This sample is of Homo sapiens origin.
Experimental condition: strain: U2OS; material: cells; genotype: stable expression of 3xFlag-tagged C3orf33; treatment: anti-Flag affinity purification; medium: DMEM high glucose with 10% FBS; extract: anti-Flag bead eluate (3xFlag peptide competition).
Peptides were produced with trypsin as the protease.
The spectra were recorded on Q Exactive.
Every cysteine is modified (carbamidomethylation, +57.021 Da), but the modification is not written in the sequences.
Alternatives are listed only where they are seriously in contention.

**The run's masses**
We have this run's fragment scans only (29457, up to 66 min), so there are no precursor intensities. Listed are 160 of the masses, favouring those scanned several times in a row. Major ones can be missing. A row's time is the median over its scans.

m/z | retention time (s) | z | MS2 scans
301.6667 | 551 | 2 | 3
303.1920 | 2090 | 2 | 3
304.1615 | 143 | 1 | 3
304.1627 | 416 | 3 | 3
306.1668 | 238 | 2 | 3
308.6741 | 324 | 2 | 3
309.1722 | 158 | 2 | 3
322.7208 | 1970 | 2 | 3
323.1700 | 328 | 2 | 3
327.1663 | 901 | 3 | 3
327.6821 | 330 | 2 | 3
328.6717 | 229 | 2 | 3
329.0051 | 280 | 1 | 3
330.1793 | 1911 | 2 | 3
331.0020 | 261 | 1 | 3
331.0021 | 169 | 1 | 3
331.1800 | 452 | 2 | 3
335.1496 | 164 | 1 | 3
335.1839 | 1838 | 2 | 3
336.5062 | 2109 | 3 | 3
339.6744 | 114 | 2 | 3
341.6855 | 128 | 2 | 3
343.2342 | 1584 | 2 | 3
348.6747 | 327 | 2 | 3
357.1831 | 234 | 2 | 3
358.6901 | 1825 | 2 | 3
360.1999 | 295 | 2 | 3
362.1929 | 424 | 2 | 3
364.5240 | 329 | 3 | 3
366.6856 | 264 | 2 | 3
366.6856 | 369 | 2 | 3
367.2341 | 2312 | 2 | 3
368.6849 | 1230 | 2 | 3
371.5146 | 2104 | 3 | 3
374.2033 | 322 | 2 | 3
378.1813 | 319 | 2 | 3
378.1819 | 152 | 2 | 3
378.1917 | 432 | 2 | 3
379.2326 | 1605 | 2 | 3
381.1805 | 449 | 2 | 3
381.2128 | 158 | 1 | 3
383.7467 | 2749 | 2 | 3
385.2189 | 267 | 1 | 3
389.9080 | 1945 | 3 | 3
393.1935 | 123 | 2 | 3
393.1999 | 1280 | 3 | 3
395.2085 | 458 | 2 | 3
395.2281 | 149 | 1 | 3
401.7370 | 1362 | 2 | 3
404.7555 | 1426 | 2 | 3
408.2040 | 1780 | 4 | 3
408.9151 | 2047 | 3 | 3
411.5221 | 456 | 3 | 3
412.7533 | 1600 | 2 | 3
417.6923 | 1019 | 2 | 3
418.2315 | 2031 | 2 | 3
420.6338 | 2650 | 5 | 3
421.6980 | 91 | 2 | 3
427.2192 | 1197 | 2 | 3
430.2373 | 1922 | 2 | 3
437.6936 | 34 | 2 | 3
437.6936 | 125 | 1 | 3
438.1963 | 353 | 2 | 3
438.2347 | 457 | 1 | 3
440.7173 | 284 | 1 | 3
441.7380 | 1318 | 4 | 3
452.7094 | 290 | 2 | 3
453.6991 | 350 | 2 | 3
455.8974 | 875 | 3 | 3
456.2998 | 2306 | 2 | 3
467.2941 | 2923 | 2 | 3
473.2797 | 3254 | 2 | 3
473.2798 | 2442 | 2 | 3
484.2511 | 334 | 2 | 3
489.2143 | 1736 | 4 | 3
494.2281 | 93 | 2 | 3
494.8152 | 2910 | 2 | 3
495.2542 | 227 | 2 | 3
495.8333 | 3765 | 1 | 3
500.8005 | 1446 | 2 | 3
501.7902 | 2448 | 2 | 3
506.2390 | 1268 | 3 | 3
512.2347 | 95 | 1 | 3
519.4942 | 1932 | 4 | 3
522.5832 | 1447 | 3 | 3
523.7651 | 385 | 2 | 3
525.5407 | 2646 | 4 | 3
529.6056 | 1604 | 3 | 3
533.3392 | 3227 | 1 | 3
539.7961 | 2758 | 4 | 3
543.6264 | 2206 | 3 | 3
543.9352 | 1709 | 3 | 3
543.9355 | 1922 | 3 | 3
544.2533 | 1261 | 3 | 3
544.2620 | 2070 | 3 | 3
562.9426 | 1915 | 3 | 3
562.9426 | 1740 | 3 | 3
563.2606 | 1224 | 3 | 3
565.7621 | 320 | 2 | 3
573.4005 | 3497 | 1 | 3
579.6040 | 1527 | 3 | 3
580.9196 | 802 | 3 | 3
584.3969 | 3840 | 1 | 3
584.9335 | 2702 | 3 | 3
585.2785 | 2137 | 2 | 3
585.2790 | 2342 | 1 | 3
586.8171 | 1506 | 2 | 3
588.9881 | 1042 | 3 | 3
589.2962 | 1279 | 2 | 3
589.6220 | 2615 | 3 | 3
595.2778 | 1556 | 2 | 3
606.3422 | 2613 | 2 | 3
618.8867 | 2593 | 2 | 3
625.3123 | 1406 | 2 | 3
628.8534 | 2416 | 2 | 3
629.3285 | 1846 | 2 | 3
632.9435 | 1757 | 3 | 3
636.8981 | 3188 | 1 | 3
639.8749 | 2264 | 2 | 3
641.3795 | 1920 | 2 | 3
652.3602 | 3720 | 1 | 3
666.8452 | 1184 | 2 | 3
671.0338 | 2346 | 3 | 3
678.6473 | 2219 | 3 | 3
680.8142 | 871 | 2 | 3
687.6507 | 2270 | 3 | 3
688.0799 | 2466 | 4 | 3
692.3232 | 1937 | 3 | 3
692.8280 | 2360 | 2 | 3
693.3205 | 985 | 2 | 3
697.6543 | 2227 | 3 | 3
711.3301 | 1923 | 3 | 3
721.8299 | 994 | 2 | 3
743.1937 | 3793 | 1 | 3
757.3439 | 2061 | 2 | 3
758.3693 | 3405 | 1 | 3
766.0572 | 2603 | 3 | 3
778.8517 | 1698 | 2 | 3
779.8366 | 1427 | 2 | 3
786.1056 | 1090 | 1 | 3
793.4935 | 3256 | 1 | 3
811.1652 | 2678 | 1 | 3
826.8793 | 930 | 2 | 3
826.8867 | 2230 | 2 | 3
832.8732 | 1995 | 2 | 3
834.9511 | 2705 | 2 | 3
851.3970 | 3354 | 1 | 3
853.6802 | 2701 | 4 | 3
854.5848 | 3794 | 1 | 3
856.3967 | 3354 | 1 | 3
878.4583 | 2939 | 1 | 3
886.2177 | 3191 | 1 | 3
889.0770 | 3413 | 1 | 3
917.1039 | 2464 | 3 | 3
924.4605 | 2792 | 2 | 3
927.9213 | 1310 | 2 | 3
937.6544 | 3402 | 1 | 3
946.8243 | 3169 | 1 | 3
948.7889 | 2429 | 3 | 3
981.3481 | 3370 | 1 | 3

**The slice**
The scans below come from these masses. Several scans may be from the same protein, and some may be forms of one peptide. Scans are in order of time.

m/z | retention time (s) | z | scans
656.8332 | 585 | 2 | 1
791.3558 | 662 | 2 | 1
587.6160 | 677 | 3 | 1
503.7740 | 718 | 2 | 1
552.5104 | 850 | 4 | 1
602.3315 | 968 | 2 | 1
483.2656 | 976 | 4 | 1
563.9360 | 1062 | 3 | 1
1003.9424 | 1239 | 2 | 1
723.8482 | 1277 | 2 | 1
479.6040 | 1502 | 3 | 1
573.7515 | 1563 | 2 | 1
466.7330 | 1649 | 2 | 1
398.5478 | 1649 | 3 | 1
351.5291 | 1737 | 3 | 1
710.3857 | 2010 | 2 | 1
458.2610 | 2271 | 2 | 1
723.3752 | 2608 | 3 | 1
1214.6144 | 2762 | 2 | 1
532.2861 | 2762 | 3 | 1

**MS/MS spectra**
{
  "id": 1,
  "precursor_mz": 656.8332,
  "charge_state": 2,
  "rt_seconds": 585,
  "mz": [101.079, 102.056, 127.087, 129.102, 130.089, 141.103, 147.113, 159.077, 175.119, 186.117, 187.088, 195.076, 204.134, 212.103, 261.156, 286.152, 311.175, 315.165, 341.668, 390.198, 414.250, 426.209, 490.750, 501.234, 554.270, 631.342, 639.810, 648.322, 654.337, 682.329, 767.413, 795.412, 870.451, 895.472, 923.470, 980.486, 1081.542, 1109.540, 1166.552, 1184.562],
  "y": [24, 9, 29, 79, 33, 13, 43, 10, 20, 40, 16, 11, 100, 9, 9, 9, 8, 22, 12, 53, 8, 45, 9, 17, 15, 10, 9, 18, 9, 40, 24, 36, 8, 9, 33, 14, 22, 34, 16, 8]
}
Explained peaks: y(2) (204.134), y(1)-H2O (129.102), y(4) (390.198), y(1) (147.113), b(10) (1109.540), b(8) (923.470), a(10) (1081.542), parent-NH3^2+ (648.322), b(11) (1166.552), b(6)-NH3 (631.342), imm(E) (102.056), y(3) (261.156), a(8) (895.472)
Best candidate: TFKATVQM(ox)EGGK (good)

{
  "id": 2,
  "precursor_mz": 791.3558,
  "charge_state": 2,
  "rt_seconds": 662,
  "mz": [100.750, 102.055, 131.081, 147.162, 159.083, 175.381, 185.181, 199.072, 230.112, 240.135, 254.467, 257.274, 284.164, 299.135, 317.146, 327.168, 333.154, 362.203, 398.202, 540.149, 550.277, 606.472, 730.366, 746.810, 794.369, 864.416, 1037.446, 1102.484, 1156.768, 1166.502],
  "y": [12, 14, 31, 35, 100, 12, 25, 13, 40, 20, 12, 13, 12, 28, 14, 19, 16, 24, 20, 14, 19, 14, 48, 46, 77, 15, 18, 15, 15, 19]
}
Explained peaks: y(7) (794.369), y(7)-CH4SO (730.366), b(3) (230.112), a(2) (131.081), b(4)-H2O (299.135), y(3) (362.203), b(5)-H2O (398.202), y(5) (550.277), y(10) (1166.502), y(9) (1037.446), b(4) (317.146), imm(E) (102.055)
Best candidate: SAASVENEPM(ox)STSQK (firm)

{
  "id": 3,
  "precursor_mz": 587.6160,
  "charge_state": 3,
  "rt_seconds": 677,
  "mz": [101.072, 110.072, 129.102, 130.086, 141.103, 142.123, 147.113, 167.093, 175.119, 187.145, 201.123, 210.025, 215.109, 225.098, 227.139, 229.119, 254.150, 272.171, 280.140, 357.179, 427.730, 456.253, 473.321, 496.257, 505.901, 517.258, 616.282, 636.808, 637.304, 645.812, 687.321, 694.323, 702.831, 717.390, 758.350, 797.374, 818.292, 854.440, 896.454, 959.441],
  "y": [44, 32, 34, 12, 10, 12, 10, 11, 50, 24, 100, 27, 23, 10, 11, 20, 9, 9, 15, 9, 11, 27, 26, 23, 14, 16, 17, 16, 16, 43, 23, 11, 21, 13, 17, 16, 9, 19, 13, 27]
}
Explained peaks: a(2) (201.123), y(1) (175.119), imm(Q) (101.072), y(11)^2+ (645.812), imm(H) (110.072), y(4) (473.321), y(8)^2+ (496.257), y(12)^2+ (702.831), b(2) (229.119), y(7) (854.440), y(13)-NH3^2+ (758.350), b(6)-H2O (637.304), y(11)-H2O^2+ (636.808), y(6) (717.390), y(12)-NH3^2+ (694.323), y(7)^2+ (427.730), b(3) (357.179)
Best candidate: DLQNPSDHHEDGIKR (firm)

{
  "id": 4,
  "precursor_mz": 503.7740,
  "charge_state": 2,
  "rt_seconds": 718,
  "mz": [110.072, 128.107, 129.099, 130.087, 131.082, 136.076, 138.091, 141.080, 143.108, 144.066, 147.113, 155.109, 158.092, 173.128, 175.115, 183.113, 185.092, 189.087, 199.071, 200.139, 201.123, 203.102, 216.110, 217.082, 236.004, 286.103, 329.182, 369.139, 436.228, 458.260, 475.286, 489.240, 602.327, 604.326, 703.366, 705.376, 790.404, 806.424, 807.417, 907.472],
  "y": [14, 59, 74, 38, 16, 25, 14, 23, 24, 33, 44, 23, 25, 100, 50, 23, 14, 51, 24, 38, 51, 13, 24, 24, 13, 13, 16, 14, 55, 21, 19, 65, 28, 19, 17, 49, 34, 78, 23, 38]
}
Explained peaks: a(2) (173.128), y(7) (806.424), b(2) (201.123), y(6) (705.376), y(1) (147.113), y(1)-NH3 (130.087), y(8) (907.472), b(2)-H2O (183.113), y(4)-NH3 (458.260), y(5) (604.326), y(4) (475.286), int(NTI) (329.182)
Best candidate: VTTTENTIK (firm)

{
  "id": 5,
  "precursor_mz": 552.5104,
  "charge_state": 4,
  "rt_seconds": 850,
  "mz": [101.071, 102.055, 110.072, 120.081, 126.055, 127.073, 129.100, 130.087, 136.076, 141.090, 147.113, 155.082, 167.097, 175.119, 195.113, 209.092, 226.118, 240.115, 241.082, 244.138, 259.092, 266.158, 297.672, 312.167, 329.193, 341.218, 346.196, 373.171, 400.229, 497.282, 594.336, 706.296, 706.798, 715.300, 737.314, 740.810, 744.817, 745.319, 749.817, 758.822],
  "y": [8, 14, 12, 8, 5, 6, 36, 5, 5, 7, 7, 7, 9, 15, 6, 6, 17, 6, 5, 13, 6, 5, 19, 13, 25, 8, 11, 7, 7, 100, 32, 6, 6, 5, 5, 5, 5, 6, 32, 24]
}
Explained peaks: y(5) (497.282), y(6) (594.336), b(13)-H2O^2+ (749.817), y(3) (329.193), b(13)^2+ (758.822), y(6)^2+ (297.672), b(2)-H2O (226.118), y(1) (175.119), imm(E) (102.055), y(3)-NH3 (312.167), y(7)^2+ (346.196), y(4) (400.229), int(PG) (155.082), b(3) (373.171), int(EE) (259.092), b(12)-NH3^2+ (706.798), b(12)-H2O^2+ (706.296), int(PP) (195.113), b(12)^2+ (715.300), int(EE-H2O) (241.082)
Best candidate: DKEEEEEERPGTSPPPAPGR (good)

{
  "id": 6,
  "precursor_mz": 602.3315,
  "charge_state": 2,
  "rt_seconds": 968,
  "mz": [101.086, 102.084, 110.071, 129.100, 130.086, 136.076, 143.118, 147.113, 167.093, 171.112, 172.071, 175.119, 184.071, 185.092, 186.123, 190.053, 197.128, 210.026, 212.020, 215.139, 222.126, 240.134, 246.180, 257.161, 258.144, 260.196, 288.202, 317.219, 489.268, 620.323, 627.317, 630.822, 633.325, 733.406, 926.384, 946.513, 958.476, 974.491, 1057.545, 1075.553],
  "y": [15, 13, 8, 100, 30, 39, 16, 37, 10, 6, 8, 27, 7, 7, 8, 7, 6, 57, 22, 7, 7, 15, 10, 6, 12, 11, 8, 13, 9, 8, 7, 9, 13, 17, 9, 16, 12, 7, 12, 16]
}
Explained peaks: y(1)-H2O (129.100), y(1) (147.113), y(1)-NH3 (130.086), y(7) (733.406), y(10) (1075.553), y(9) (946.513), b(2)-H2O (240.134), y(3) (317.219), b(10) (1057.545), b(2) (258.144), b(9) (958.476), y(2) (246.180), y(6) (620.323)
Best candidate: KENVLSSEAVK (firm)

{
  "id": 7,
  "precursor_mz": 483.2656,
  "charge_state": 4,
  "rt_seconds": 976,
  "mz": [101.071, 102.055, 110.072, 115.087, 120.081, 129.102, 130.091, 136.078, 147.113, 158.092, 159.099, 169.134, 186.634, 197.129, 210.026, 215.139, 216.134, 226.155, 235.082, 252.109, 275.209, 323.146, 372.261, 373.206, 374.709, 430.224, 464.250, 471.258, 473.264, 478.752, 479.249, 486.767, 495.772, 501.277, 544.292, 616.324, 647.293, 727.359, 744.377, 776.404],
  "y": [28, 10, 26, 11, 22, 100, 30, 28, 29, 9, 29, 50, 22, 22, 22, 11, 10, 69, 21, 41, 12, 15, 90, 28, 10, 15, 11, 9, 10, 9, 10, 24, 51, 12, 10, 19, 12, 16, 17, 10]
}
Explained peaks: y(1)-H2O (129.102), y(3) (372.261), int(KP) (226.155), b(9)^2+ (495.772), int(PV-CO) (169.134), b(2) (252.109), y(1) (147.113), imm(Q) (101.071), imm(H) (110.072), b(9)-H2O^2+ (486.767), int(PV) (197.129), y(3)^2+ (186.634), b(2)-NH3 (235.082), y(5) (616.324), y(6)-NH3 (727.359), b(8)-H2O^2+ (430.224), b(3) (323.146), y(2) (275.209), int(TL) (215.139), imm(E) (102.055), b(10)^2+ (544.292), b(7) (776.404)
Best candidate: NHAEKPVTLPVQEDPKK (firm)

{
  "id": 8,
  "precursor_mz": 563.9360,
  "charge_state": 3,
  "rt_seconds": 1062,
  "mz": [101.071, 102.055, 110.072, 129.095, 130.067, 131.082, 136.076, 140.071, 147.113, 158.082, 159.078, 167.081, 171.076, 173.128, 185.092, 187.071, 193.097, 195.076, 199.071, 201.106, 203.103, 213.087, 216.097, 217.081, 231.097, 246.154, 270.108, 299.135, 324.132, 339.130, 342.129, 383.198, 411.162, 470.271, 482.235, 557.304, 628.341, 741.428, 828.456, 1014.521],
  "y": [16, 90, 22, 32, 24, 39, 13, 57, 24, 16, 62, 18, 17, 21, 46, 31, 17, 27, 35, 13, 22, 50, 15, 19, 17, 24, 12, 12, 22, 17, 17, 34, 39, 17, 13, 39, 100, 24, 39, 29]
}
Explained peaks: y(6) (628.341), a(1) (102.055), int(SA) (159.078), b(2)-H2O (213.087), int(SA-CO) (131.082), y(8) (828.456), y(5) (557.304), int(ES-H2O) (199.071), int(GE) (187.071), y(10) (1014.521), y(7) (741.428), y(1) (147.113), imm(H) (110.072), a(2) (203.103), int(ES) (217.081), y(4) (470.271), b(3)-H2O (342.129), b(2) (231.097), int(SAG) (216.097)
Best candidate: ETESASAGESIASSHVK (firm)

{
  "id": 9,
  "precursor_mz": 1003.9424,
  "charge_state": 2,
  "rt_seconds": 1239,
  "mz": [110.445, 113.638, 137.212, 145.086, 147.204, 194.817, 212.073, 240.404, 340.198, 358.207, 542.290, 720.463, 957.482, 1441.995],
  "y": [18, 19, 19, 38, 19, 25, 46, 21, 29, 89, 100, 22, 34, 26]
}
Explained peaks: y(5) (542.290), y(3) (358.207), y(9) (957.482), y(3)-H2O (340.198)
Best candidate: SDGSDTTEQESTNLPSPNK (tentative)

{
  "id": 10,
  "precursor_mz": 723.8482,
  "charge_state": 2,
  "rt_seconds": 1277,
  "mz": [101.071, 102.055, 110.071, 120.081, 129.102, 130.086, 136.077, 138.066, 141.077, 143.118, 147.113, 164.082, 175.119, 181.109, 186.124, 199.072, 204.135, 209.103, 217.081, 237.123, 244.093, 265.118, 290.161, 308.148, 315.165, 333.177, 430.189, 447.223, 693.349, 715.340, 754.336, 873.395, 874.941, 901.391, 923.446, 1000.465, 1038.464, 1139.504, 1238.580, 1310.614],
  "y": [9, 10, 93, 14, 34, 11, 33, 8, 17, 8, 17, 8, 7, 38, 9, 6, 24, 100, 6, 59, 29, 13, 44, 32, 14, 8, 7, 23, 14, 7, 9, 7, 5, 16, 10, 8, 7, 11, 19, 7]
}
Explained peaks: b(2) (209.103), imm(H) (110.071), b(3)-H2O (290.161), a(2) (181.109), y(1)-H2O (129.102), int(NE) (244.093), y(2) (204.135), y(4) (447.223), y(11) (1238.580), y(1) (147.113), b(8) (901.391), imm(F) (120.081), y(3)-H2O (315.165), y(6) (693.349), y(10) (1139.504), y(1)-NH3 (130.086), imm(E) (102.055), y(8) (923.446), b(7) (754.336), y(2)-H2O (186.124), y(3) (333.177), b(9) (1000.465), y(9) (1038.464), parent-NH3^2+ (715.340), y(4)-NH3 (430.189), int(TD) (217.081), int(TD-H2O) (199.072)
Best candidate: HAVTDTEFVNEGK (firm)

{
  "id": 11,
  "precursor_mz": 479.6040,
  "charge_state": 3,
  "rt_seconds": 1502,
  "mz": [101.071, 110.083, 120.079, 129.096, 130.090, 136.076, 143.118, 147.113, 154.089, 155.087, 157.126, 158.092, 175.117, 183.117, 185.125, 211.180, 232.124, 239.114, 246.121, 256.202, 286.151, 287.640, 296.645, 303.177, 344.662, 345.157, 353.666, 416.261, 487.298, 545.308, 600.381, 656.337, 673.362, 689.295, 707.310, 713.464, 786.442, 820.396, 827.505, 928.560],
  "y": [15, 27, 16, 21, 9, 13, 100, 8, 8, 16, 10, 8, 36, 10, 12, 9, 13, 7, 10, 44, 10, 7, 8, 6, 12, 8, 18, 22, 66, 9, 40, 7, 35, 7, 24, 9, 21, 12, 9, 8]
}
Explained peaks: y(4) (487.298), y(5) (600.381), y(1) (175.117), b(7)-NH3 (707.310), y(3) (416.261), b(7)-H2O^2+ (353.666), a(1) (101.071), b(8)-NH3 (820.396), y(2)-NH3 (286.151), b(5)-H2O^2+ (246.121), y(7) (827.505), y(6) (713.464), b(6)-H2O^2+ (296.645), y(8) (928.560), y(1)-NH3 (158.092), int(TH) (239.114), y(2) (303.177)
Best candidate: QAATHTNIIALQR (firm)

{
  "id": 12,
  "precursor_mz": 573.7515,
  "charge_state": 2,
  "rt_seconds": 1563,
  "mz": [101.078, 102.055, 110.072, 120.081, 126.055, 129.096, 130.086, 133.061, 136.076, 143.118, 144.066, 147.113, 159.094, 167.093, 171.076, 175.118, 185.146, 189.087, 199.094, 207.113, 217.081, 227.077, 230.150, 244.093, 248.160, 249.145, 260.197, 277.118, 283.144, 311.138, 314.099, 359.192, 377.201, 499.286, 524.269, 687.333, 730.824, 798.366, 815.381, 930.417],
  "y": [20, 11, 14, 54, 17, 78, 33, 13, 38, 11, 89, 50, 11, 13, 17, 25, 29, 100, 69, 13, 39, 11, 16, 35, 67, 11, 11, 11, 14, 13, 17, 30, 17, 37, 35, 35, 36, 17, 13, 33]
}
Explained peaks: a(2) (189.087), y(2) (248.160), imm(F) (120.081), y(1) (147.113), b(2) (217.081), imm(Y) (136.076), y(5) (687.333), int(DQ) (244.093), y(4) (524.269), y(1)-NH3 (130.086), y(7) (930.417), y(3)-H2O (359.192), b(3)-H2O (314.099), y(3) (377.201), y(6)-NH3 (798.366), y(2)-H2O (230.150), int(YF-CO) (283.144), int(YF) (311.138), imm(E) (102.055), int(FE) (277.118)
Best candidate: DTDQYFETK (firm)

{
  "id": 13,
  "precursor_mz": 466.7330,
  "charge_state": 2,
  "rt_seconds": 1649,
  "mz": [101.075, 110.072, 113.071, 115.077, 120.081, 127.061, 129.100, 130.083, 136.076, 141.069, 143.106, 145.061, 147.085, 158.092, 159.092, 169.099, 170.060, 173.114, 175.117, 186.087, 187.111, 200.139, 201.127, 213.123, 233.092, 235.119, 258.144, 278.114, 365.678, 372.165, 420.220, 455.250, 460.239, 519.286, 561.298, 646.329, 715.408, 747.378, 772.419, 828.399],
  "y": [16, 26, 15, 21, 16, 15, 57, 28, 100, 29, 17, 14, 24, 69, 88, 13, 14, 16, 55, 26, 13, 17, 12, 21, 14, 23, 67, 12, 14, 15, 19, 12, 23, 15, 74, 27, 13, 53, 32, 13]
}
Explained peaks: imm(W) (159.092), y(5) (561.298), a(2) (158.092), int(GSI) (258.144), y(1) (175.117), y(6) (747.378), b(2) (186.087), b(3) (372.165), y(6)-NH3^2+ (365.678)
Best candidate: NAWGSIER (good)

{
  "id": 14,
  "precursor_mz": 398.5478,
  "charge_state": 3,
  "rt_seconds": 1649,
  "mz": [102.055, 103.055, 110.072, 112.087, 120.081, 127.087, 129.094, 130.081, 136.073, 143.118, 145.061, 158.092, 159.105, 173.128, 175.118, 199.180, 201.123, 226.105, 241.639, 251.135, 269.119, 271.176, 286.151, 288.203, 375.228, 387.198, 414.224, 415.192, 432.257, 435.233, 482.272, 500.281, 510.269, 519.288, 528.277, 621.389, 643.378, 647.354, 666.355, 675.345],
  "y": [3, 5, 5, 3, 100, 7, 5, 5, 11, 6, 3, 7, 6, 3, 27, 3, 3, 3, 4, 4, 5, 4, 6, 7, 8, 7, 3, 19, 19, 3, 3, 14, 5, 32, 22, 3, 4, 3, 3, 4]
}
Explained peaks: imm(F) (120.081), y(5) (519.288), y(1) (175.118), b(4) (528.277), b(3) (415.192), y(4) (432.257), a(4) (500.281), y(2) (288.203), a(3) (387.198), y(1)-NH3 (158.092), b(2) (286.151), b(5) (675.345), y(2)-NH3 (271.176), y(6) (666.355), int(SL-CO) (173.128), a(1) (102.055), a(5) (647.354), imm(R-NH3) (112.087), int(SG) (145.061), int(SL) (201.123)
Best candidate: EREIFSGSLR (firm)

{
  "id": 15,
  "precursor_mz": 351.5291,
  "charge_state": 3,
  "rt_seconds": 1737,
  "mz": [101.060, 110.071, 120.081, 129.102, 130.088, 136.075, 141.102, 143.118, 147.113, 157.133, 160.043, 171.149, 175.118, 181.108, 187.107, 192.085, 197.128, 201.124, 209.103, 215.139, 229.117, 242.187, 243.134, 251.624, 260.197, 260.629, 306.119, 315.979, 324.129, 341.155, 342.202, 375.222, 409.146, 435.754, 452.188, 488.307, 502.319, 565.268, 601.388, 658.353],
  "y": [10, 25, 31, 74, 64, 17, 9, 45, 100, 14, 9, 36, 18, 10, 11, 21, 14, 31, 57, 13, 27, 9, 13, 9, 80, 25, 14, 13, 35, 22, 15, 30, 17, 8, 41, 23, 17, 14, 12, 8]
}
Explained peaks: y(1) (147.113), y(2) (260.197), y(1)-H2O (129.102), y(1)-NH3 (130.088), b(2) (209.103), b(4) (452.188), b(3) (324.129), int(LD-CO) (201.124), y(3) (375.222), int(LD) (229.117), imm(H) (110.071), y(4) (488.307), int(LLD) (342.202), b(3)-H2O (306.119), b(5) (565.268), y(5) (601.388), a(2) (181.108), y(2)-H2O (242.187)
Best candidate: AHDQLLDLK (firm)

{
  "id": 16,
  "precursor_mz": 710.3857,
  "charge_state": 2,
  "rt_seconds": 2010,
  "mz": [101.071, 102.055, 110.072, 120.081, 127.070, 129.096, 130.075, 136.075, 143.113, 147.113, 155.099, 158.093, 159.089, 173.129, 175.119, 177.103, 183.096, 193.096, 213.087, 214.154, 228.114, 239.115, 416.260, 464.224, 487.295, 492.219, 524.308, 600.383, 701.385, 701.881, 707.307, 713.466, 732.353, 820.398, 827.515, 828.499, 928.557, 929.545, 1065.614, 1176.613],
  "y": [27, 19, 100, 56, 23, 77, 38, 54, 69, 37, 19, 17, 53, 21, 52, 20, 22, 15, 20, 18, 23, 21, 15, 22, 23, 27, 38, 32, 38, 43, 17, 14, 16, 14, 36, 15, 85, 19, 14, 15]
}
Relative to scan 11, the neutral mass is about 17.03 Da lighter. Shared peaks include scan 11's y(1), y(3), y(4), y(5), y(6), y(7) and y(8).
Explained peaks: imm(H) (110.072), y(8) (928.557), y(1) (175.119), parent-NH3^2+ (701.881), parent-H2O^2+ (701.385), y(9)-H2O^2+ (524.308), y(7) (827.515), y(5) (600.383), b(5) (492.219), imm(Q) (101.071), y(4) (487.295), a(5) (464.224), int(TH) (239.115), b(7) (707.307), y(1)-NH3 (158.093), y(3) (416.260), y(6) (713.466), b(8) (820.398), y(9) (1065.614)
Best candidate: (pyro)-QAATHTNIIALQR (firm)

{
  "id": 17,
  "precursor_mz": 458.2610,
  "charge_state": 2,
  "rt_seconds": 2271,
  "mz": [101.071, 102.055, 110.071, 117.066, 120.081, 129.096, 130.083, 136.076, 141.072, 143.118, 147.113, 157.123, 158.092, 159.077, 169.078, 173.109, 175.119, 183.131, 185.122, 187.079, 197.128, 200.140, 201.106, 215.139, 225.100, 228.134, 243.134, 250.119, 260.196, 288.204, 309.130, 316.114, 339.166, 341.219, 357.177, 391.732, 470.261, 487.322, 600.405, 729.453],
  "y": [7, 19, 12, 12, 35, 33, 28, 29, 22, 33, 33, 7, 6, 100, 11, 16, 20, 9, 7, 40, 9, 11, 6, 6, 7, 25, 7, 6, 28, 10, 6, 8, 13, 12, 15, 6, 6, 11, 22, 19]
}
Explained peaks: a(2) (159.077), y(1) (147.113), y(2) (260.196), y(5) (600.405), imm(E) (102.055), y(6) (729.453), int(ELN) (357.177), int(ELN-H2O) (339.166), int(LNI) (341.219), y(4) (487.322), b(3) (316.114), int(ELNI) (470.261)
Best candidate: DAELNILK (firm)

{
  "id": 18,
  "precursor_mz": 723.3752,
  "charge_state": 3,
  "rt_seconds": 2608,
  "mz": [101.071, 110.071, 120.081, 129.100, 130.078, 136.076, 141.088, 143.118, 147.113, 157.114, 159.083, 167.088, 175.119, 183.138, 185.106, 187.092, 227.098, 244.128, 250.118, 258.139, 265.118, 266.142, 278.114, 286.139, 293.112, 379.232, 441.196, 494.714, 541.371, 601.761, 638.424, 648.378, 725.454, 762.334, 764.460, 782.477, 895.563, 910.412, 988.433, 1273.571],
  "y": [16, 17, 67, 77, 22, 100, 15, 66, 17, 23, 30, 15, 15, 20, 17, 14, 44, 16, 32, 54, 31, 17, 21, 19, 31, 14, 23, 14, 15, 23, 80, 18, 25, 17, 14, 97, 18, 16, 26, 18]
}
Explained peaks: imm(Y) (136.076), y(8) (782.477), y(6) (638.424), b(2) (293.112), a(2) (265.118), b(8) (988.433), y(7) (725.454), b(10)^2+ (601.761), int(PEVD) (441.196), int(VDA) (286.139), b(11) (1273.571), y(9) (895.563), b(6) (762.334), y(1) (147.113), int(DK) (244.128), y(5) (541.371), int(PPAL) (379.232), y(8)-H2O (764.460), b(8)^2+ (494.714)
Best candidate: YEDKPEPEVDALGSPPALLK (firm)

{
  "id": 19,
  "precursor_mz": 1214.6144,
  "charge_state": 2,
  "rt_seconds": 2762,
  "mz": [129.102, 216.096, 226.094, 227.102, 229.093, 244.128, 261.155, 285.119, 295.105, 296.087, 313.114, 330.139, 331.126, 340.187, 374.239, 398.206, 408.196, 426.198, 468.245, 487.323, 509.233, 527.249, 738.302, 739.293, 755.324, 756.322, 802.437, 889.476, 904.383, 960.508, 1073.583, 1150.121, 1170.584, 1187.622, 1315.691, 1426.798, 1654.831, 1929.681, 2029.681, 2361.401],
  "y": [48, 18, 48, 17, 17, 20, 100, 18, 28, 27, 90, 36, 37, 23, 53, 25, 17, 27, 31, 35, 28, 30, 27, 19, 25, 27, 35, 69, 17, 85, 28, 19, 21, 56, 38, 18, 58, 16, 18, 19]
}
Explained peaks: y(2) (261.155), b(3)-H2O (313.114), y(9) (960.508), y(8) (889.476), y(11) (1187.622), y(3) (374.239), y(1)-H2O (129.102), y(12) (1315.691), b(3) (331.126), int(TNN) (330.139), y(4) (487.323), y(7) (802.437), int(PELQ) (468.245), b(5)-H2O (527.249), y(10) (1073.583), b(4)-H2O (426.198), b(7)-NH3 (756.322), b(7)-H2O (755.324), int(PEL) (340.187), y(2)-NH3 (244.128), a(2) (216.096), int(NN) (229.093), int(PE) (227.102)
Best candidate: ENSLTNNPELQNIASSNNLLNK via the M+1 peak (good)

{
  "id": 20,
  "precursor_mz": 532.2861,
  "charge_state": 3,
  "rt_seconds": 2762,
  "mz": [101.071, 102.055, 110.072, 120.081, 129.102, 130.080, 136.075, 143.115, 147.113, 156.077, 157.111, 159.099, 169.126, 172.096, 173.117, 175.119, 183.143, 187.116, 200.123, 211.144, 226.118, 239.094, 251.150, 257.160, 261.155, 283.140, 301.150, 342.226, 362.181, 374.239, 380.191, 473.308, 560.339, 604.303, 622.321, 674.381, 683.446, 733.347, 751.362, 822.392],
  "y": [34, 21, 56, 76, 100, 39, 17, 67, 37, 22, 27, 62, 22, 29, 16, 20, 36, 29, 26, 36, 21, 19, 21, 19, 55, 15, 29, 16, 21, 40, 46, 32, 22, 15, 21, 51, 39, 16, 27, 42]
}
Explained peaks: y(1)-H2O (129.102), imm(H) (110.072), y(2) (261.155), y(6) (674.381), b(3) (380.191), b(7) (822.392), y(3) (374.239), y(1) (147.113), y(4) (473.308), int(VNS) (301.150), b(6) (751.362), y(5) (560.339), a(1) (102.055), b(3)-H2O (362.181), b(5) (622.321), b(6)-H2O (733.347), int(VNS-H2O) (283.140), b(5)-H2O (604.303)
Best candidate: ELHLEEAVNSVLNK (firm)

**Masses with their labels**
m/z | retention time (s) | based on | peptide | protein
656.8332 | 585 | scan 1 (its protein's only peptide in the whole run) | TFKATVQM(ox)EGGK | FABP6 (rests on one peptide)
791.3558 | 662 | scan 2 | SAASVENEPM(ox)STSQK | CRYBG3
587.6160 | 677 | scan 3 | DLQNPSDHHEDGIKR | CRYBG3
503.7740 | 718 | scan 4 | VTTTENTIK | CRYBG3
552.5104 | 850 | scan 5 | DKEEEEEERPGTSPPPAPGR | CRYBG3
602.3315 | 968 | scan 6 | KENVLSSEAVK | CRYBG3
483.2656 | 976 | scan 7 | NHAEKPVTLPVQEDPKK | CRYBG3
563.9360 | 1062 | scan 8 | ETESASAGESIASSHVK | CRYBG3
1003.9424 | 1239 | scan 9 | SDGSDTTEQESTNLPSPNK (uncertain) | CRYBG3, if the peptide is right
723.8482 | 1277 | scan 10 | HAVTDTEFVNEGK | CRYBG3
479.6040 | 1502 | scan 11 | QAATHTNIIALQR | CRYBG3
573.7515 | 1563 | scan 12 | DTDQYFETK | CRYBG3
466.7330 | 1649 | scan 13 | NAWGSIER | CRYBG3
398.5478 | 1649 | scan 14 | EREIFSGSLR | CRYBG3
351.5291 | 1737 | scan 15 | AHDQLLDLK | CRYBG3
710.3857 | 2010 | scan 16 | (pyro)-QAATHTNIIALQR | CRYBG3
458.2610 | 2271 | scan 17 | DAELNILK | CRYBG3
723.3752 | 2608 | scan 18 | YEDKPEPEVDALGSPPALLK | CRYBG3
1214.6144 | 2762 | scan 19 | ENSLTNNPELQNIASSNNLLNK via the M+1 peak | CRYBG3
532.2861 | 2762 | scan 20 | ELHLEEAVNSVLNK | CRYBG3

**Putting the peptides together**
- Scans 2, 3, 4, 5, 6, 7, 8, 10, 11, 12, 13, 14, 15, 16, 17, 18, 19 and 20: 17 peptides of Very large A-kinase anchor protein (CRYBG3, Q68DQ2). These scans cover residues 27-72, 81-97, 155-179, 314-343, 401-409, 486-511, 530-546, 558-566, 918-937, 1185-1193, 1553-1560 and 2766-2779 of its 2970 residues. Scan 9 may belong here too.